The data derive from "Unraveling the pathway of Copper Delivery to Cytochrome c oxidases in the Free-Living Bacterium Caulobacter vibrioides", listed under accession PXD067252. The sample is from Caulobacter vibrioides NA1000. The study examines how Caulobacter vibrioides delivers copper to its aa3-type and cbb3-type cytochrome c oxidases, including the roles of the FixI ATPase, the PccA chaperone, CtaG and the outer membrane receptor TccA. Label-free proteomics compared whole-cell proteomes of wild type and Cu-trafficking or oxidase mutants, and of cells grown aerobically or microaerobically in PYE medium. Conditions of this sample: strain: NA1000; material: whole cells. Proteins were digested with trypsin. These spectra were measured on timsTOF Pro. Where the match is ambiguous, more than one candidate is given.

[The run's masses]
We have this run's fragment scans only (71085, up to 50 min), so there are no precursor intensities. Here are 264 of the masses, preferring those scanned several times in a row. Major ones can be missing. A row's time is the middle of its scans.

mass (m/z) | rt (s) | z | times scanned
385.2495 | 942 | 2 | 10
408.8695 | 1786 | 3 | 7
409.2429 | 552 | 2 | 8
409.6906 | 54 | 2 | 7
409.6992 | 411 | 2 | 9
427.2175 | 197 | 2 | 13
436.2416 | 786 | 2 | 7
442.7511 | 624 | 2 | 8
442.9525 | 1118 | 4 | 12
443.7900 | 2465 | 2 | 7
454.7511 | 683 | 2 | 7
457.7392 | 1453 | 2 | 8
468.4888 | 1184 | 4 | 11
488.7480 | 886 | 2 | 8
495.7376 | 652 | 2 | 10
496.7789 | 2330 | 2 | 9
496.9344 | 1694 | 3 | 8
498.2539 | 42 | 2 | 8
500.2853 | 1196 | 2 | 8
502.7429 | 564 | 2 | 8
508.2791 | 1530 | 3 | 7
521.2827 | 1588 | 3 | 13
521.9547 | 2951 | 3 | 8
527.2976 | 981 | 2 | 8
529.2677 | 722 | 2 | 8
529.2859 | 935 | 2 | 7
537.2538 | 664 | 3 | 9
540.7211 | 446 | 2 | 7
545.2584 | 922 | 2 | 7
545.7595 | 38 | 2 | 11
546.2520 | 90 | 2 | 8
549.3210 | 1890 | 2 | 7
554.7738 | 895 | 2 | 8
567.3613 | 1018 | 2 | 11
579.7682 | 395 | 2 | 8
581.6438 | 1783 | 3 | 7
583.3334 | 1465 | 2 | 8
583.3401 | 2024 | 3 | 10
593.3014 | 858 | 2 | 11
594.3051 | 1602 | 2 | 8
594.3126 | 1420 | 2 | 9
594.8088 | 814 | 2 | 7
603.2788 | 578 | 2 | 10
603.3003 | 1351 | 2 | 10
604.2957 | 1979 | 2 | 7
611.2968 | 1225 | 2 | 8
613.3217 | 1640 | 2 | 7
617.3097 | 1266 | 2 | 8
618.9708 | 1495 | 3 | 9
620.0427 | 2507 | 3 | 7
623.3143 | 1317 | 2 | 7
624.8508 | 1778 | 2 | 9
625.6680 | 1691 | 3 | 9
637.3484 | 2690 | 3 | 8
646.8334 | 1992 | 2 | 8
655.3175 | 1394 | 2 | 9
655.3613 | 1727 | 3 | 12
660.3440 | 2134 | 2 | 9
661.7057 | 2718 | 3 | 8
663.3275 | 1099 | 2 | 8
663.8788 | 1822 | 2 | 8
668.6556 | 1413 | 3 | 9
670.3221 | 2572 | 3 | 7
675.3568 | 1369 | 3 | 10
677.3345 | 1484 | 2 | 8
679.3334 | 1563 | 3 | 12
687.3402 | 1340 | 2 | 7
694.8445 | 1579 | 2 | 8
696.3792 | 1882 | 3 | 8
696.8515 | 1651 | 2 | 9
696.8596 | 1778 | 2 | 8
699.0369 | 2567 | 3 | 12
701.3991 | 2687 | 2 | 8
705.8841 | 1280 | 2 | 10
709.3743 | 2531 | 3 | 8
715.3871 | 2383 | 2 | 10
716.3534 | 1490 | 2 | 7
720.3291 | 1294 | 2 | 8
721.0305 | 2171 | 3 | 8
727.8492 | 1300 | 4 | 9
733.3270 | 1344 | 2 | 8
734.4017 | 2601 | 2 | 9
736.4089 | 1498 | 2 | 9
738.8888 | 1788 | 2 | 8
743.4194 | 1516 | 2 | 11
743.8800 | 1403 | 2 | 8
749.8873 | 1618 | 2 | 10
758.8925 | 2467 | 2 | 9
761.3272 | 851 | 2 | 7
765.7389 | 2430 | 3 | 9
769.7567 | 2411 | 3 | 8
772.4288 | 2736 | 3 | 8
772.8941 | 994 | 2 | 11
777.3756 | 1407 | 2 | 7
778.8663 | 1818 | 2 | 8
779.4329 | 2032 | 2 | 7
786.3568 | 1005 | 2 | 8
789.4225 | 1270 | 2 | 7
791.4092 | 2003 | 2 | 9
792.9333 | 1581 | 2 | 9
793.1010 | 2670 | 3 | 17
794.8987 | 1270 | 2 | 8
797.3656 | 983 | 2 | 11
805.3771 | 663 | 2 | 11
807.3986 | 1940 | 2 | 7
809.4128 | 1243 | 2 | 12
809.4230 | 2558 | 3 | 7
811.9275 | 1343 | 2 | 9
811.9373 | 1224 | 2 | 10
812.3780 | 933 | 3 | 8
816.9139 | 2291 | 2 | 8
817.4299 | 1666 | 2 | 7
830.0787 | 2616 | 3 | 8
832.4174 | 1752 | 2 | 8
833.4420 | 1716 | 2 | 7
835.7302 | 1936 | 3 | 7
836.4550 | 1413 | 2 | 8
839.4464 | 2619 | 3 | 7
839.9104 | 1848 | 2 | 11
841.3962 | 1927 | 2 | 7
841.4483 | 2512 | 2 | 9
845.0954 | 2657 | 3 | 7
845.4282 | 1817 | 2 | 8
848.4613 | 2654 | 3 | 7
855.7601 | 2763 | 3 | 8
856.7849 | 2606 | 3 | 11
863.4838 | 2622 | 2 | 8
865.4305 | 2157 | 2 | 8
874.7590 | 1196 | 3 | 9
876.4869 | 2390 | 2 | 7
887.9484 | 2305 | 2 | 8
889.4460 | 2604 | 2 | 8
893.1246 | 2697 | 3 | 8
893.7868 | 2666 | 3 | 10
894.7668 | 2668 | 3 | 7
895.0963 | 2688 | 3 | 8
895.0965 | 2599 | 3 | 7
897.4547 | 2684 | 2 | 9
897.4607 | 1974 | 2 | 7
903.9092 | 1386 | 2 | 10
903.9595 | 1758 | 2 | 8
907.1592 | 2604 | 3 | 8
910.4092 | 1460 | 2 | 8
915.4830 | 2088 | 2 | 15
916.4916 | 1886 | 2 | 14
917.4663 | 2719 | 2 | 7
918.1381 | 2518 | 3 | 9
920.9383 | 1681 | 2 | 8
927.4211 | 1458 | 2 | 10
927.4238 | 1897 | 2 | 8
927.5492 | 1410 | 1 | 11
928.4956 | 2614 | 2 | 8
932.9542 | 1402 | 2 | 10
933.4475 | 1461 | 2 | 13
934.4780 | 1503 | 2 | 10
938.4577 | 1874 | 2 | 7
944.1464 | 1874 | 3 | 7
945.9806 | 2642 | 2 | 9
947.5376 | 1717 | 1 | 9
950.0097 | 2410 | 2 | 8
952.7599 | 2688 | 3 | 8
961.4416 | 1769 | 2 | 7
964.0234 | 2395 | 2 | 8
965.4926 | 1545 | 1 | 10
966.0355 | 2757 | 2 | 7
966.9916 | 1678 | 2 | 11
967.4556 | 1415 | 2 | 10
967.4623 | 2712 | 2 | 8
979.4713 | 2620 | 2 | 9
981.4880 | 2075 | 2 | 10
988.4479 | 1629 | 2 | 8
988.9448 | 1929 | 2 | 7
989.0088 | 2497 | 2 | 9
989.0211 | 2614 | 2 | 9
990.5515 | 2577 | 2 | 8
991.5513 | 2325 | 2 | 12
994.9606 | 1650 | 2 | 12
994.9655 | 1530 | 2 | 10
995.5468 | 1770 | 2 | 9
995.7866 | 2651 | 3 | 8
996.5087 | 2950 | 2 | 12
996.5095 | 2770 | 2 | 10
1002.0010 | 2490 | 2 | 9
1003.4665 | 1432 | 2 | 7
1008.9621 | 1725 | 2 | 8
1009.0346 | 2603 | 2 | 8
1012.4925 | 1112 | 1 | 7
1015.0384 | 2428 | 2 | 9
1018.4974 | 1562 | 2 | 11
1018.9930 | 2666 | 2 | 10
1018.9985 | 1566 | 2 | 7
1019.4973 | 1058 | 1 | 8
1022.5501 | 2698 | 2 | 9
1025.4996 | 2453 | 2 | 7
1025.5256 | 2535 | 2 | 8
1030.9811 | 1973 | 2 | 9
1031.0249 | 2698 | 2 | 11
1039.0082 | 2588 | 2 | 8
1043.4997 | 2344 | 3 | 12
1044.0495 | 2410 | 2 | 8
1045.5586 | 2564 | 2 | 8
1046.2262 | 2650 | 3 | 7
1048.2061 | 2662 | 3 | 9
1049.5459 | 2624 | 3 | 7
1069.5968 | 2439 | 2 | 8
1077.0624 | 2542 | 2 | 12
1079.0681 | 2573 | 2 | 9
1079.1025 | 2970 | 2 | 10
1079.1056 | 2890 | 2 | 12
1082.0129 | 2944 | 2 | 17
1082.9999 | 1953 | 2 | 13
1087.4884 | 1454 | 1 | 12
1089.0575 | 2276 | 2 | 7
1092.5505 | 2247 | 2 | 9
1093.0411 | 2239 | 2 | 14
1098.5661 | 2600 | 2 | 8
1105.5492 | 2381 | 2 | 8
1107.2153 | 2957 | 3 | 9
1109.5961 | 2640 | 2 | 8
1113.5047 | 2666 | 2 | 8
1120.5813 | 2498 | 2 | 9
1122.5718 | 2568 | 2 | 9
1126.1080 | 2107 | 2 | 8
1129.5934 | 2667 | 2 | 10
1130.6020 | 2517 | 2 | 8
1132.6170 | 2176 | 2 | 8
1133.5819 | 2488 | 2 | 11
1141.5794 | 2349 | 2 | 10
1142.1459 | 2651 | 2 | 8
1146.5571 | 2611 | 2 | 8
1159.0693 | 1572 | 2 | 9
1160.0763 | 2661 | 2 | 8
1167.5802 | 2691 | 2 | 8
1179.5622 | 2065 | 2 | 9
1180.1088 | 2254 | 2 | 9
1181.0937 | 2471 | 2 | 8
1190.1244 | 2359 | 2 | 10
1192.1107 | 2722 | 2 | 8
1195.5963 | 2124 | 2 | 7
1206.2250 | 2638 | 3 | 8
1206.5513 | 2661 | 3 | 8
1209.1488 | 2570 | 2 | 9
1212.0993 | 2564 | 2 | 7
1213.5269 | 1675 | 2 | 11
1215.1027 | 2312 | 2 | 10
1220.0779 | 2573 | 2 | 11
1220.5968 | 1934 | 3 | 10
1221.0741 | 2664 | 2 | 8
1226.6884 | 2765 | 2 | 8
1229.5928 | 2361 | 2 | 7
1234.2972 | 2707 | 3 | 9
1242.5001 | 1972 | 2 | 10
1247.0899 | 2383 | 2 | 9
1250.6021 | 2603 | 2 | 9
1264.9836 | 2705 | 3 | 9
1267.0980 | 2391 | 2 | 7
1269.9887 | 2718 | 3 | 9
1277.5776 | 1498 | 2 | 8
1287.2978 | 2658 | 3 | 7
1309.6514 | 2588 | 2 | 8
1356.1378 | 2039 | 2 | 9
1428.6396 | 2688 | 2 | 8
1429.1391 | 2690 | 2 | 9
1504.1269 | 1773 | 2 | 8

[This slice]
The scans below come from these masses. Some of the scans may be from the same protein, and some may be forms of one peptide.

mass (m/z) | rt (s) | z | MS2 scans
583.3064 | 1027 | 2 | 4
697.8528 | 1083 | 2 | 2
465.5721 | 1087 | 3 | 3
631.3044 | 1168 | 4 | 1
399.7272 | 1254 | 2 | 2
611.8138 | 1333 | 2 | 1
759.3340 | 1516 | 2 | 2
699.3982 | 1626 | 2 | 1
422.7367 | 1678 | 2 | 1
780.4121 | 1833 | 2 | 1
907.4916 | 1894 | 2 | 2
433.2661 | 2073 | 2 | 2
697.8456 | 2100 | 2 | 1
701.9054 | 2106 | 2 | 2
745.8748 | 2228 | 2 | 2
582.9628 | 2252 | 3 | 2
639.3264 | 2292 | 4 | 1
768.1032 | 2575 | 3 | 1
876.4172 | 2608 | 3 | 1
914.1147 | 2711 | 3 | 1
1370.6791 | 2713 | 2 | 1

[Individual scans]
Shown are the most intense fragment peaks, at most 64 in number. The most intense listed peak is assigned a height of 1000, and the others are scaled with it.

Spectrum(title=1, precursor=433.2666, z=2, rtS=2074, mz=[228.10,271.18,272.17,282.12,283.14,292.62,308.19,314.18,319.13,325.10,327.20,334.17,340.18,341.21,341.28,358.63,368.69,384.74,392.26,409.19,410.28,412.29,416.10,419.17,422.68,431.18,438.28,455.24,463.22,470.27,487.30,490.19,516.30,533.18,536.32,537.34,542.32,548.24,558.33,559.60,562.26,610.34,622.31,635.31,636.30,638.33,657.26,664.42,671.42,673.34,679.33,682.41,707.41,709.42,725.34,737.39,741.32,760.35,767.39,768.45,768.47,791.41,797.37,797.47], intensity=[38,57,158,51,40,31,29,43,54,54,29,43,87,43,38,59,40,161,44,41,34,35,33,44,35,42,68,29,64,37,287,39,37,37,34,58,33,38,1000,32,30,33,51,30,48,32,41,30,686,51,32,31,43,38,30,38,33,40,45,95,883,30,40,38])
Sequence: PPLAGVVGR
Confidence in the match: good, 95%
Competing matches: nothing close
Annotation:
b3 308.19
y3-17 314.18
AGVV internal 327.20
y8^2 384.74
y5-17 470.27
PLAGVV internal 537.34
y6 558.33
y7 671.42
y8 768.47

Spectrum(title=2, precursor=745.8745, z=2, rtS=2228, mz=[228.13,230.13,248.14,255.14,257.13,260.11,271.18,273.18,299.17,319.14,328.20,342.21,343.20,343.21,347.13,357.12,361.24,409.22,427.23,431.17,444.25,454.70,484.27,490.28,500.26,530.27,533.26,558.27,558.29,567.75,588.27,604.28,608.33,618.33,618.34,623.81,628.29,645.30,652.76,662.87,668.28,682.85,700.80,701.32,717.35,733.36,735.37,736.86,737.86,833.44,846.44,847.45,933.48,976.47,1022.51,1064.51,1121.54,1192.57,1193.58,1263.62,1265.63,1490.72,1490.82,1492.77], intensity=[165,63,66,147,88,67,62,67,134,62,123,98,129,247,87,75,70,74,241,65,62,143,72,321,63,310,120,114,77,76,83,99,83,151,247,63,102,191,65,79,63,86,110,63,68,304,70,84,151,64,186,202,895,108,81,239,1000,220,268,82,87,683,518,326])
Sequence: AGVAAGMSIDQFAPR
Confidence in the match: firm, 99%
Competing matches: nothing close
Annotation:
b3 228.13
y2-17 255.14
AGM internal 260.11
b4 299.17
y3 343.21
b6-18 409.22
b6 427.23
y4 490.28
a7 530.27
b7 558.27
y11-17^2 588.27
y5 618.33
y12-17^2 623.81
b8 645.30
y6 733.36
precursor-18^2 736.86
y7 846.44
y7 iso1 847.45
y8 933.48
y9 1064.51
y10 1121.54
y11 1192.57
y11 iso1 1193.58
y12 1263.62

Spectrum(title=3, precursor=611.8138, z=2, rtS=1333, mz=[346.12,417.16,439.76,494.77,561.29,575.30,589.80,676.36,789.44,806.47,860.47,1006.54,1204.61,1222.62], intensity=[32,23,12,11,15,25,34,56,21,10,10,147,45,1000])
Sequence: TDEALTFNRR
Confidence in the match: good, 90%
Competing matches: nothing close
Annotation:
b3 346.12
b4 417.16
y8-18^2 494.77
y9^2 561.29
y4-17 575.30
y5-17 676.36
y6-17 789.44
y6 806.47
y7-17 860.47
y8 1006.54
precursor 1222.62

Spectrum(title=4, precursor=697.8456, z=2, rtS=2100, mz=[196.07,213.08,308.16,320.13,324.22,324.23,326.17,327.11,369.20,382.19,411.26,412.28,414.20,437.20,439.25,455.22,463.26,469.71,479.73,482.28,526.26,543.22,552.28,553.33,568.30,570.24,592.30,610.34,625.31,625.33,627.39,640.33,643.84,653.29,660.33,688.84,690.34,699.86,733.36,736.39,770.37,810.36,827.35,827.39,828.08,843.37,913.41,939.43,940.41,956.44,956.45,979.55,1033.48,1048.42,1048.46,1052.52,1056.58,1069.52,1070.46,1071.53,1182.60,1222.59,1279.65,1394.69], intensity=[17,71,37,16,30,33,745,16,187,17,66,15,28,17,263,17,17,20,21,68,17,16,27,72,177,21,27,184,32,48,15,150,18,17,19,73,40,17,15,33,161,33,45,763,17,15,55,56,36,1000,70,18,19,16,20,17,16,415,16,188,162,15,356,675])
Sequence: DPLVQAFFAC[+57.0215]AR
Confidence in the match: tentative, 55%
Competing matches: nothing close
Annotation:
b2 213.08
b3-18 308.16
b3 326.17
y11^2 640.33
precursor-18^2 688.84
y9 1069.52
y10 1182.60
y11 1279.65
precursor 1394.69

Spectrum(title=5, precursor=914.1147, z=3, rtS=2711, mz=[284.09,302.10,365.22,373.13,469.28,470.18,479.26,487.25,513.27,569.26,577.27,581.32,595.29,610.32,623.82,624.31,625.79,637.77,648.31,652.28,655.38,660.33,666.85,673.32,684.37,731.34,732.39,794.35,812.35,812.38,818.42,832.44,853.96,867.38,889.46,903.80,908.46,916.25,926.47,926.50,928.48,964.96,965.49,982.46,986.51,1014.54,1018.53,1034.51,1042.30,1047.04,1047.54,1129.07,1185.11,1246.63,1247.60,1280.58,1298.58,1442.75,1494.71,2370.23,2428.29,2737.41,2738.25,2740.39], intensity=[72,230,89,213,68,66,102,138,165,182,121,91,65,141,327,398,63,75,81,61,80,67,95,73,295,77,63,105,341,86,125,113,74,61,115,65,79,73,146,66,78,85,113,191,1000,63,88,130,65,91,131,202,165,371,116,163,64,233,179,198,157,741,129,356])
Sequence: DDAAPVGWAVSTQPVPYPAAVAAMEAR
Confidence in the match: firm, 99%
Competing matches: nothing close
Annotation:
b3-18 284.09
b3 302.10
b4 373.13
b5 470.18
b6 569.26
y5 577.27
y12^2 623.82
y12^2 iso1 624.31
y6 648.31
b8-18 794.35
b8 812.35
y8 818.42
y9 889.46
precursor-17^3 908.46
b10 982.46
y10 986.51
y12 1246.63
b13-18 1280.58
b13 1298.58
y14 1442.75
b15 1494.71

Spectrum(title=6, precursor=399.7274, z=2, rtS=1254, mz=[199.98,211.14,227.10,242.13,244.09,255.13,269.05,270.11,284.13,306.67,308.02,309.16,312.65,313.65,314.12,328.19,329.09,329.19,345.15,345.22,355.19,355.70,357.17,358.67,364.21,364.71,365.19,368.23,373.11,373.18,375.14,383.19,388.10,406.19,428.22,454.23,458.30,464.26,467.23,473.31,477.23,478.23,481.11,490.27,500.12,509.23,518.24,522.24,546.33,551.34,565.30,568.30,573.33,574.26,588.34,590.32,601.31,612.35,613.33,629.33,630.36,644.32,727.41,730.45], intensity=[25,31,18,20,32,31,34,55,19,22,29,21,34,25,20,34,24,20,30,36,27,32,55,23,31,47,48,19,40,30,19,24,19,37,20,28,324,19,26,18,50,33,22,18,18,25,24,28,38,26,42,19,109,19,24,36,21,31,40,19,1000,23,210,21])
Sequence: APGDLAVR
Confidence in the match: firm, 99%
Competing matches: nothing close
Annotation:
PGD internal 270.11
y6-18^2 306.67
y3-17 328.19
y3 345.22
GDLA internal 357.17
y7^2 364.21
PGDL internal 383.19
b5 454.23
y4 458.30
y5 573.33
y6-18 612.35
y6-17 613.33
y6 630.36
y7 727.41

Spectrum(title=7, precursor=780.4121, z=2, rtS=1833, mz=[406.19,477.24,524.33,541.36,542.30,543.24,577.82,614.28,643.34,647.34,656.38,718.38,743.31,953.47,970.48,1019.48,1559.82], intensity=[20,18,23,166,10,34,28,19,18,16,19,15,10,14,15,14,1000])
Sequence: YIEALGAGEDPIRR
Confidence in the match: good, 90%
Competing matches: nothing close
Annotation:
b3 406.19
b4 477.24
y4-17 524.33
y4 541.36
y10^2 542.30
y11^2 577.82
b6 647.34
y5 656.38
b7 718.38
y9-17 953.47
b10 1019.48
precursor 1559.82

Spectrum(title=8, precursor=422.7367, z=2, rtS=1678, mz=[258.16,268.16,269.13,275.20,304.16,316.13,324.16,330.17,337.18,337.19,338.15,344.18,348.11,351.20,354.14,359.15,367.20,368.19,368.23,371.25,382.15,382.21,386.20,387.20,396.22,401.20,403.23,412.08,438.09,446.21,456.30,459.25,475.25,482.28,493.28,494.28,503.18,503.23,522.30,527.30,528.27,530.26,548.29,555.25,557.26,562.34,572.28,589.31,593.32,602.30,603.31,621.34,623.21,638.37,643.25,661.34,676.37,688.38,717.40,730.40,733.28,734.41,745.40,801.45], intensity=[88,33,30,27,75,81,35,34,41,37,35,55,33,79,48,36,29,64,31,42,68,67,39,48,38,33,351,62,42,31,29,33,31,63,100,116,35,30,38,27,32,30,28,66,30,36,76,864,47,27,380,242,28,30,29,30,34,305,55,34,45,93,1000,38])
Sequence: VGVWVER
Confidence in the match: firm, 99%
Competing matches: nothing close
Annotation:
y2 304.16
y3-17 386.20
y3 403.23
y4-17 572.28
y4 589.31
y5 688.38
y6 745.40

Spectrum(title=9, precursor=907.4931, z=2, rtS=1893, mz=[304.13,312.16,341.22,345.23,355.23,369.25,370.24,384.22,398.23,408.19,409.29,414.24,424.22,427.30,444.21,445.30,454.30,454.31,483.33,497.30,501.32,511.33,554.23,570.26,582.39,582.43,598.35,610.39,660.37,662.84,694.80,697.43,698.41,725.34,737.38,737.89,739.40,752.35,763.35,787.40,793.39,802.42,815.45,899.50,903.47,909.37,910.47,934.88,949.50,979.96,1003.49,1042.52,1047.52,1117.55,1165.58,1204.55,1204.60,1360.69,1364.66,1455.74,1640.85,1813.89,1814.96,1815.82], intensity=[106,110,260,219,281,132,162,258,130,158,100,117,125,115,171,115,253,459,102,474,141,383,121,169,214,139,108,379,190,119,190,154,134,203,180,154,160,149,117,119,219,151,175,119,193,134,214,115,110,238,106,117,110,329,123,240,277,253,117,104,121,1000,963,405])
Sequence: IVGAIGVSGGTSAQDGVVAR
Confidence in the match: good, 90%
Competing matches: nothing close
Annotation:
b4 341.22
y3 345.23
b5 454.30
a6 483.33
y5 501.32
b6 511.33
b7 610.39
b8 697.43
y16^2 737.38
y8 815.45
y11-18 1042.52
y12 1117.55
y13 1204.60
y15 1360.69
y16-18 1455.74

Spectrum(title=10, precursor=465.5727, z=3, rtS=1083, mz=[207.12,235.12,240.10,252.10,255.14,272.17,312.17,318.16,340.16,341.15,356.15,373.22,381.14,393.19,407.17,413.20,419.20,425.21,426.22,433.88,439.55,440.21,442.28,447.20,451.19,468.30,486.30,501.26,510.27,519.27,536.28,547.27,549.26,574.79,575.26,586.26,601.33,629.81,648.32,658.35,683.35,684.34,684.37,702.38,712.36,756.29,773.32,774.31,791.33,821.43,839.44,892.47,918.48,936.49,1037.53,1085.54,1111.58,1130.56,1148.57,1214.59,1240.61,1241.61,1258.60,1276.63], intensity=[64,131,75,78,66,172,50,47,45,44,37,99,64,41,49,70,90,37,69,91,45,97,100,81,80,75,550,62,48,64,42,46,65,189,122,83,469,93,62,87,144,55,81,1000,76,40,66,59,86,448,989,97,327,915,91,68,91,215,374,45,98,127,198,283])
Sequence: TQQTPHTDLTPR
Confidence in the match: firm, 99%
Competing matches: nothing close
Annotation:
PH internal 235.12
y2-17 255.14
y2 272.17
b3-18 340.16
b3-17 341.15
y3 373.22
PHTD internal 451.19
y4-18 468.30
y4 486.30
y9-18^2 510.27
y9^2 519.27
y10-17^2 574.79
y5 601.33
y6-18 684.37
y6 702.38
y7-18 821.43
y7 839.44
y8-18 918.48
y8 936.49
y9 1037.53
y10-17 1148.57
y11-17 1276.63

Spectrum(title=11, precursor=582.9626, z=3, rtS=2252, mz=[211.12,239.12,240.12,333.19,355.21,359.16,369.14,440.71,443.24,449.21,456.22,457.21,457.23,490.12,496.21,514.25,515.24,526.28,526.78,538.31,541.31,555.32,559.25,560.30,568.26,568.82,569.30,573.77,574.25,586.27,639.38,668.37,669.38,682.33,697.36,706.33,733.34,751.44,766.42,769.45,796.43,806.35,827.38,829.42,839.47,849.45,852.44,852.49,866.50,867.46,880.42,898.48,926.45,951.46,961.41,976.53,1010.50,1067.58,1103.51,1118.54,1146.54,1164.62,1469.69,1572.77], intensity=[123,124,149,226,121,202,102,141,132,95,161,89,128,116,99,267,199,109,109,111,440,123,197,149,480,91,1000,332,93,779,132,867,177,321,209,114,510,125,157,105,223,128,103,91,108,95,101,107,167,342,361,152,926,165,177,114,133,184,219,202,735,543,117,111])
Sequence: SRDPLVQAFFAC[+57.0215]AHK
Confidence in the match: firm, 99%
Competing matches: nothing close
Annotation:
y3 355.21
b3 359.16
C[+57.0215]AH internal 369.14
y7^2 440.71
b4 456.22
y4 515.24
a5 541.31
b5 569.30
y5 586.27
b6 668.37
y6 733.34
b7 796.43
a8 839.47
b8-18 849.45
b8 867.46
y7 880.42
y8 951.46

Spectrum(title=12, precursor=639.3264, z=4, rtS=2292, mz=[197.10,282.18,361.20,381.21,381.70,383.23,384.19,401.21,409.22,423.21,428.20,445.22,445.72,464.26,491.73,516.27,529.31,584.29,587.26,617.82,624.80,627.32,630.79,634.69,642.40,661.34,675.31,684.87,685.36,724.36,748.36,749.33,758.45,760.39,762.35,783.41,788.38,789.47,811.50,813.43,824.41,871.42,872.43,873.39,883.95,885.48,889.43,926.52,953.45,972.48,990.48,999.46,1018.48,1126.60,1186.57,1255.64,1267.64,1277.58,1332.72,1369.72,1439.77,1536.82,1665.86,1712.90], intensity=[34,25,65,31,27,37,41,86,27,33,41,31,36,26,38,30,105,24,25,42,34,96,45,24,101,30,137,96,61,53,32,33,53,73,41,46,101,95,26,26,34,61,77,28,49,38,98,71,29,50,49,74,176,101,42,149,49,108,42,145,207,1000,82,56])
Sequence: FGRPGC[+57.0215]LTEPALEAEHFIKPER
Confidence in the match: firm, 99%
Competing matches: nothing close
Annotation:
PAL internal 282.18
b3 361.20
y3-17 384.19
y3 401.21
PGC[+57.0215]L internal 428.20
b8^2 445.22
y4 529.31
y5 642.40
b6 675.31
y11^2 684.87
y13-17^2 760.39
b7 788.38
y6 789.47
y14-18^2 824.41
b8-18 871.42
y15^2 883.95
b8 889.43
y7 926.52
a9 990.48
b9 1018.48
y9 1126.60
b11 1186.57
y10 1255.64
y12 1439.77
y13 1536.82
y14 1665.86

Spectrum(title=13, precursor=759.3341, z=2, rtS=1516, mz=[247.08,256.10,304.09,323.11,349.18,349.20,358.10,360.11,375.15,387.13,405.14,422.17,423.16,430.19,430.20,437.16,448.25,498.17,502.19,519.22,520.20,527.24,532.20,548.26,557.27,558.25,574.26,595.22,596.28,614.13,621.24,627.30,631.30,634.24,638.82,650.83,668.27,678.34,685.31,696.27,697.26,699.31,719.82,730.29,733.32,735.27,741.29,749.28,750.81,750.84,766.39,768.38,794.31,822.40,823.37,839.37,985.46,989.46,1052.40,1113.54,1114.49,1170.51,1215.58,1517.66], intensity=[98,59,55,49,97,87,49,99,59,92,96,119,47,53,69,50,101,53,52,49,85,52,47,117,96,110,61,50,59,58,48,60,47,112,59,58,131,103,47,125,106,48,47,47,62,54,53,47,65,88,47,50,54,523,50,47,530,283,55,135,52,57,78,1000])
Sequence: MDGTQYGSTEVAMK
Confidence in the match: firm, 99%
Competing matches: nothing close
Annotation:
b2 247.08
b3 304.09
b4-18 387.13
b4 405.14
y4 448.25
y10-18^2 548.26
y10^2 557.27
y12-18^2 627.30
a6 668.27
y6 678.34
y13-17^2 685.31
b6 696.27
b7-18 735.27
precursor-17^2 750.81
y8 822.40
y9 985.46
b10-18 1052.40
y10 1113.54
precursor 1517.66

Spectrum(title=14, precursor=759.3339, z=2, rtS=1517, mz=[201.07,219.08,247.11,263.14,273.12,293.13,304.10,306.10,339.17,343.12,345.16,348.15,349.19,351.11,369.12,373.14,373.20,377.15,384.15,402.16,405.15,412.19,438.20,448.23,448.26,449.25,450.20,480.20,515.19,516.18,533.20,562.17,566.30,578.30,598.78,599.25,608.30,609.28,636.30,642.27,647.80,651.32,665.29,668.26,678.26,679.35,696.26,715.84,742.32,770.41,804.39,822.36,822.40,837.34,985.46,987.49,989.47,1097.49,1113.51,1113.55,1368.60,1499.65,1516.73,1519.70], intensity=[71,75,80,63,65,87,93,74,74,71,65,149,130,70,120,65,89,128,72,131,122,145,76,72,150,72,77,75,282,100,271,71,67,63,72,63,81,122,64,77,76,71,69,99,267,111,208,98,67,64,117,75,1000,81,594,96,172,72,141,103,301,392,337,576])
The same precursor as scan 13 and at about the same time. Recurring here: that scan's b3, b4, b6, y4, y8 and y9.
Sequence: MDGTQYGSTEVAMK
Confidence in the match: firm, 99%
Competing matches: nothing close
Annotation:
a2 219.08
b3 304.10
y3 349.19
a4 377.15
DGTQ internal 402.16
b4 405.15
y4 448.26
GTQY internal 450.20
b5-18 515.19
b5-17 516.18
b5 533.20
y11-18^2 598.78
y12^2 636.30
b6-18 678.26
b6 696.26
y8-18 804.39
y8 822.40
y9 985.46
y10 1113.51
y13-18 1368.60

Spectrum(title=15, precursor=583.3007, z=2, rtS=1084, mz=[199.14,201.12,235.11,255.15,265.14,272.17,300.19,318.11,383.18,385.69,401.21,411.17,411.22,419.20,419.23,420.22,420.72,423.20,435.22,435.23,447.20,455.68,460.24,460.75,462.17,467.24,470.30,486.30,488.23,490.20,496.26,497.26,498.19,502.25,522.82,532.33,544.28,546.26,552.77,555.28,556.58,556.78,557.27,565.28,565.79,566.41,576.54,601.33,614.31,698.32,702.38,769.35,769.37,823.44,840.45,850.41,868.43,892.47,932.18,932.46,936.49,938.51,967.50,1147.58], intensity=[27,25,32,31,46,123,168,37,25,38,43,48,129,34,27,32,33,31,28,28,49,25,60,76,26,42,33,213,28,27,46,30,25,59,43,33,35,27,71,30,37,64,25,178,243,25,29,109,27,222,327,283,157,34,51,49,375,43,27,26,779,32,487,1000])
Against scan 10, the neutral mass is about 229.11 Da lighter. Recurring here: scan 10's y2, y4, y5, y6 and y8.
Sequence: QTPHTDLTPR
Confidence in the match: firm, 99%
Competing matches: nothing close
Annotation:
y2 272.17
y7-18^2 411.22
y7^2 420.22
b4-17 447.20
y8-17^2 460.24
y4 486.30
y5 601.33
y6 702.38
y8 936.49

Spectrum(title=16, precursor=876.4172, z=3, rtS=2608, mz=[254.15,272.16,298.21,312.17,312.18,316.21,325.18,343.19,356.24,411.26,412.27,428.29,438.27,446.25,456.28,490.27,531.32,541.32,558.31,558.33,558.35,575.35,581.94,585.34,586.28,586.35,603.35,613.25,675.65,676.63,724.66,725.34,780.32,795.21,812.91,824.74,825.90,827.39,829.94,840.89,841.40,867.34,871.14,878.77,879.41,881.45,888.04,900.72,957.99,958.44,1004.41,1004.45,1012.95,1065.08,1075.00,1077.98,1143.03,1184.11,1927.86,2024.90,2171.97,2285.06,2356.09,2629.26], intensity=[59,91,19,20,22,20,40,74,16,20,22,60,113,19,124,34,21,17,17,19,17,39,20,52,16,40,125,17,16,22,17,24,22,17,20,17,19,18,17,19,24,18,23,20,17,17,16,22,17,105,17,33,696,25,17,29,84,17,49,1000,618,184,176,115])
Sequence: GTLALFPSC[+57.0215]LWHGTQPFTDADHR
Confidence in the match: good, 90%
Competing matches: nothing close
Annotation:
b3-18 254.15
b3 272.16
LAL internal 298.21
y2 312.18
b4-18 325.18
b4 343.19
a5 428.29
b5-18 438.27
b5 456.28
b6-18 585.34
b6 603.35
y14^2 840.89
y14^2 iso1 841.40
y8 958.44
y17-17^2 1004.45
y17^2 1012.95
y18-17^2 1077.98
y19^2 1143.03
y16 1927.86
y17 2024.90
y18 2171.97
y19 2285.06
y20 2356.09

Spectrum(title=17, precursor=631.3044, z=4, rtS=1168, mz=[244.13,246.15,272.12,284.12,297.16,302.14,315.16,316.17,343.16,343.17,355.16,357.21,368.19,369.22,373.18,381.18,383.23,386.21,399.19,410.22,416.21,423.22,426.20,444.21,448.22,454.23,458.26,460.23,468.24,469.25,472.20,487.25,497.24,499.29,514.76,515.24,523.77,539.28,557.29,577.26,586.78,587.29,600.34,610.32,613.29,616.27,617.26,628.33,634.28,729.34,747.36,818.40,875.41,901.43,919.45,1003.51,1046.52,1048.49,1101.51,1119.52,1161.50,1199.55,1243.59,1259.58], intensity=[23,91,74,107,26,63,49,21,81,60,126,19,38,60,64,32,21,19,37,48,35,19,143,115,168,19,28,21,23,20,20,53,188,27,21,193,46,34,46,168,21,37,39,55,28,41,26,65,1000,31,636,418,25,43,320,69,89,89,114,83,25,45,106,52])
Sequence: unknown

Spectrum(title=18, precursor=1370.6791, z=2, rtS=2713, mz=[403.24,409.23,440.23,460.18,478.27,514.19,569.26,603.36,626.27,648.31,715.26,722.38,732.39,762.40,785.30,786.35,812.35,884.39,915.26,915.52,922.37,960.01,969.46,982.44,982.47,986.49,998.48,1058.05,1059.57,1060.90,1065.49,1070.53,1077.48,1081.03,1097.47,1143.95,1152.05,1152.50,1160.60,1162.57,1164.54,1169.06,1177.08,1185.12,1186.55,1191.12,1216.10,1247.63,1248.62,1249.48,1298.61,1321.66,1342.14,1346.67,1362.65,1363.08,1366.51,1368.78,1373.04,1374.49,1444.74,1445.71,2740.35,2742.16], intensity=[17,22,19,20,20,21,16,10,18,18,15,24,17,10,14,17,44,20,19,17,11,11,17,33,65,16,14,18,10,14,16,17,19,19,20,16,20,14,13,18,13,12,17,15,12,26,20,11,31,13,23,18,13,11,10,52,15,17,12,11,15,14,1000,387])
Same neutral mass as scan 5, in a different charge state and at about the same time. Recurring here: that scan's b6, b8, b10, b13, y6 and y10.
Sequence: DDAAPVGWAVSTQPVPYPAAVAAMEAR
Confidence in the match: good, 90%
Competing matches: nothing close
Annotation:
b6 569.26
b7 626.27
y6 648.31
b8 812.35
b10 982.47
y10 986.49
y20^2 1058.05
b13 1298.61
precursor 2740.35

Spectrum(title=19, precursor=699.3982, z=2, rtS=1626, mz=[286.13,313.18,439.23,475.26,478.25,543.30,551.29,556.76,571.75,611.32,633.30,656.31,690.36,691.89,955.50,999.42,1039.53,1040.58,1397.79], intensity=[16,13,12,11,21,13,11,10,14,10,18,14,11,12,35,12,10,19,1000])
Sequence: VAAAIQVDRDIAR
Confidence in the match: tentative, 60%
Competing matches: nothing close
Annotation:
b4 313.18
y8-17^2 478.25
y9^2 543.30
y8-17 955.50
b10 1039.53
precursor 1397.79

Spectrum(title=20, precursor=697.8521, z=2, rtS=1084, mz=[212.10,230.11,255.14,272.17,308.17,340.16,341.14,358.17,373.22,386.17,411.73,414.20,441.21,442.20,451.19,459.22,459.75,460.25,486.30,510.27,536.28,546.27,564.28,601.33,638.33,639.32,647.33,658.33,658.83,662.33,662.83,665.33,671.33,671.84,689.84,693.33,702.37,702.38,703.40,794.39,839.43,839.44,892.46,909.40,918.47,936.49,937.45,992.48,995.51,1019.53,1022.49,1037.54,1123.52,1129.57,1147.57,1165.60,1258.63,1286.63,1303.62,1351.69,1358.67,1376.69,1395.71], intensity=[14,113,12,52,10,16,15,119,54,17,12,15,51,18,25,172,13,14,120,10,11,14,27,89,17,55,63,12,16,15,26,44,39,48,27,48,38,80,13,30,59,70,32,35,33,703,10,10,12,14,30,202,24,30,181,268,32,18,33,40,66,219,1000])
The same neutral mass as scan 10, at another charge and at about the same time. Recurring here: that scan's y2, y3, y4, y5, y6, y7, y8 and y9.
Sequence: TQQTPHTDLTPR
Confidence in the match: firm, 99%
Competing matches: nothing close
Annotation:
b2-18 212.10
b2 230.11
y2-17 255.14
y2 272.17
b3-18 340.16
b3-17 341.14
b3 358.17
y3 373.22
b4-18 441.21
b4-17 442.20
PHTD internal 451.19
b4 459.22
y8-18^2 459.75
y8-18^2 iso1 460.25
y4 486.30
y9-18^2 510.27
PHTDL internal 564.28
y5 601.33
y11-18^2 638.33
y11^2 647.33
a6 665.33
b6 693.33
y6 702.38
b7 794.39
y7 839.44
b8 909.40
y8-18 918.47
y8 936.49
y9-18 1019.53
b9 1022.49
y9 1037.54
b10 1123.52
y10-18 1147.57
y10 1165.60

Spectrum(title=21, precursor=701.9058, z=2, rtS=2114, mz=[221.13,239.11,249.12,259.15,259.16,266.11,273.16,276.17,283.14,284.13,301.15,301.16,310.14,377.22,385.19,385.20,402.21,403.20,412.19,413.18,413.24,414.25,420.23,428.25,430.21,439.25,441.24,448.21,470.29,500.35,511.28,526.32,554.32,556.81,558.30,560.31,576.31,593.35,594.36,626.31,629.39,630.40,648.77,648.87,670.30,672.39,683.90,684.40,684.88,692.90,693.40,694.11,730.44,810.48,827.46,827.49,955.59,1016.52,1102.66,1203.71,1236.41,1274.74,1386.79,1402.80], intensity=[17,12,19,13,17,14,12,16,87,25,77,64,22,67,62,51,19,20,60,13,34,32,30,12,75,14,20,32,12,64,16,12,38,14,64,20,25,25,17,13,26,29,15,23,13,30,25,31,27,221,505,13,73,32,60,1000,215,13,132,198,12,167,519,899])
Sequence: QATFKPTELLVR
Confidence in the match: firm, 99%
Competing matches: nothing close
Annotation:
TF-28 internal 221.13
TF internal 249.12
a3 273.16
FK internal 276.17
b3-18 283.14
b3-17 284.13
b3 301.15
TFK internal 377.22
y7^2 414.25
b4-18 430.21
PTEL internal 441.24
b4 448.21
y4 500.35
b10-17^2 556.81
b5-18 558.30
b5 576.31
y10-18^2 593.35
y5 629.39
precursor-18^2 692.90
precursor-17^2 693.40
y6 730.44
y7-17 810.48
y7 827.49
y8 955.59
y9 1102.66
y10 1203.71
y11 1274.74
precursor 1402.80

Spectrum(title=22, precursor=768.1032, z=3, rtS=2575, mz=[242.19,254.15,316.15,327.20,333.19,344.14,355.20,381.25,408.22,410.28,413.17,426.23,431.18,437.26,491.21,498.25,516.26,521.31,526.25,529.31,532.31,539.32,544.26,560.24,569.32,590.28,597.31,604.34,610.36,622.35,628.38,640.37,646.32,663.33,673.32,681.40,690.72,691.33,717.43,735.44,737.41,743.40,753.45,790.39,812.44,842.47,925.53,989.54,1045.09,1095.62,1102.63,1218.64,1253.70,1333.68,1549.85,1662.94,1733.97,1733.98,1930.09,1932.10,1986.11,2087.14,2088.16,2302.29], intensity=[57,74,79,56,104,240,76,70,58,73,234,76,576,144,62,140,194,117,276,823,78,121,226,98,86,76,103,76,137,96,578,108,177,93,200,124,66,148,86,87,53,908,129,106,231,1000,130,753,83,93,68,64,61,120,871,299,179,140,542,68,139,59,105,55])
Sequence: LTTGPVALPQASAGLLMAHAAALK
Confidence in the match: good, 90%
Competing matches: nothing close
Annotation:
y2-18 242.19
b4-18 355.20
PVAL internal 381.25
b6 569.32
y6 610.36
b7-18 622.35
b7 640.37
y7 681.40
b8-18 735.44
b8 753.45
y8 812.44
y9 925.53
y11 1095.62
y13 1253.70
y16 1549.85
y17 1662.94
y18 1733.97
y20 1930.09
y22 2088.16
precursor 2302.29
Probable co-eluting peptide: SIDDLFVDVPVSAR/2 at m/z 766.90, with b3 316.15, y3 333.19, b4 431.18, y5 529.31, b5 544.26, y6 628.38, b6 691.33, y7 743.40, b7 790.39, y8 842.47, y9 989.54, y10 1102.63

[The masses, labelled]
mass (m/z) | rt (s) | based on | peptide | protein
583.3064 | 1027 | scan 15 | QTPHTDLTPR | Uncharacterized protein (A0A0H3IZC6)
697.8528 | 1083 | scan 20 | TQQTPHTDLTPR | Uncharacterized protein (A0A0H3IZC6)
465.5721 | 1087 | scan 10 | TQQTPHTDLTPR | Uncharacterized protein (A0A0H3IZC6)
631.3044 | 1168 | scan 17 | no label | -
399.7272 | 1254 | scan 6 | APGDLAVR | Tetratricopeptide repeat-containing 2OG-Fe(II) oxygenase (A0A0H3CAZ9)
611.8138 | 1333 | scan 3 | TDEALTFNRR | Tetratricopeptide repeat-containing 2OG-Fe(II) oxygenase (A0A0H3CAZ9)
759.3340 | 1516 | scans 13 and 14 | MDGTQYGSTEVAMK | GlcG-family protein (A0A0H3C8M6)
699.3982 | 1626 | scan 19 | VAAAIQVDRDIAR (uncertain) | Uncharacterized protein (A0A0H3C4U1), if the peptide is right
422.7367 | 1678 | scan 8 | VGVWVER | lipB
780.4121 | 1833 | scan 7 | YIEALGAGEDPIRR | Tetratricopeptide repeat-containing 2OG-Fe(II) oxygenase (A0A0H3CAZ9)
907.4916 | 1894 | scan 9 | IVGAIGVSGGTSAQDGVVAR | GlcG-family protein (A0A0H3C8M6)
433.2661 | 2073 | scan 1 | PPLAGVVGR | Cytochrome c (A0A0H3CA31)
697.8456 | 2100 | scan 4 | DPLVQAFFAC[+57.0215]AR (uncertain) | a variant or close relative of Tetratricopeptide repeat-containing 2OG-Fe(II) oxygenase (A0A0H3CAZ9), if the peptide is right
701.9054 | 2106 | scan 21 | QATFKPTELLVR | Uncharacterized protein (A0A0H3IZC6)
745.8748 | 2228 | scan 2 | AGVAAGMSIDQFAPR | Methylmalonyl-CoA mutase (A0A0H3C9U4)
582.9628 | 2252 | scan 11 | SRDPLVQAFFAC[+57.0215]AHK | Tetratricopeptide repeat-containing 2OG-Fe(II) oxygenase (A0A0H3CAZ9)
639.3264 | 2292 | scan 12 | FGRPGC[+57.0215]LTEPALEAEHFIKPER | Tetratricopeptide repeat-containing 2OG-Fe(II) oxygenase (A0A0H3CAZ9)
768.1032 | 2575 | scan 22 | LTTGPVALPQASAGLLMAHAAALK | Tetratricopeptide repeat-containing 2OG-Fe(II) oxygenase (A0A0H3CAZ9)
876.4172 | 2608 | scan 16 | GTLALFPSC[+57.0215]LWHGTQPFTDADHR | Tetratricopeptide repeat-containing 2OG-Fe(II) oxygenase (A0A0H3CAZ9)
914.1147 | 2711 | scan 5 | DDAAPVGWAVSTQPVPYPAAVAAMEAR | lipB
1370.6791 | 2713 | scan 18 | DDAAPVGWAVSTQPVPYPAAVAAMEAR | lipB

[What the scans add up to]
- Scans 3, 6, 7, 11, 12, 16 and 22: 7 peptides of Tetratricopeptide repeat-containing 2OG-Fe(II) oxygenase (CCNA_02909, A0A0H3CAZ9). These scans cover residues 24-47, 52-61, 203-210, 355-369, 374-387 and 443-487 of its 497 residues. Scan 4 may belong here too.
- Scans 5, 8 and 18: 2 peptides of Octanoyltransferase (lipB, Q9A6B8). These scans cover residues 4-30 and 132-138 of its 226 residues.
- Scans 9, 13 and 14: 2 peptides of GlcG-family protein (CCNA_02263, A0A0H3C8M6). These scans cover residues 78-91 and 137-156 of its 163 residues.
- Scans 10, 15, 20 and 21: 3 peptides of Uncharacterized protein (CCNA_03941, A0A0H3IZC6). These scans cover residues 2-13 and 79-90 of its 120 residues.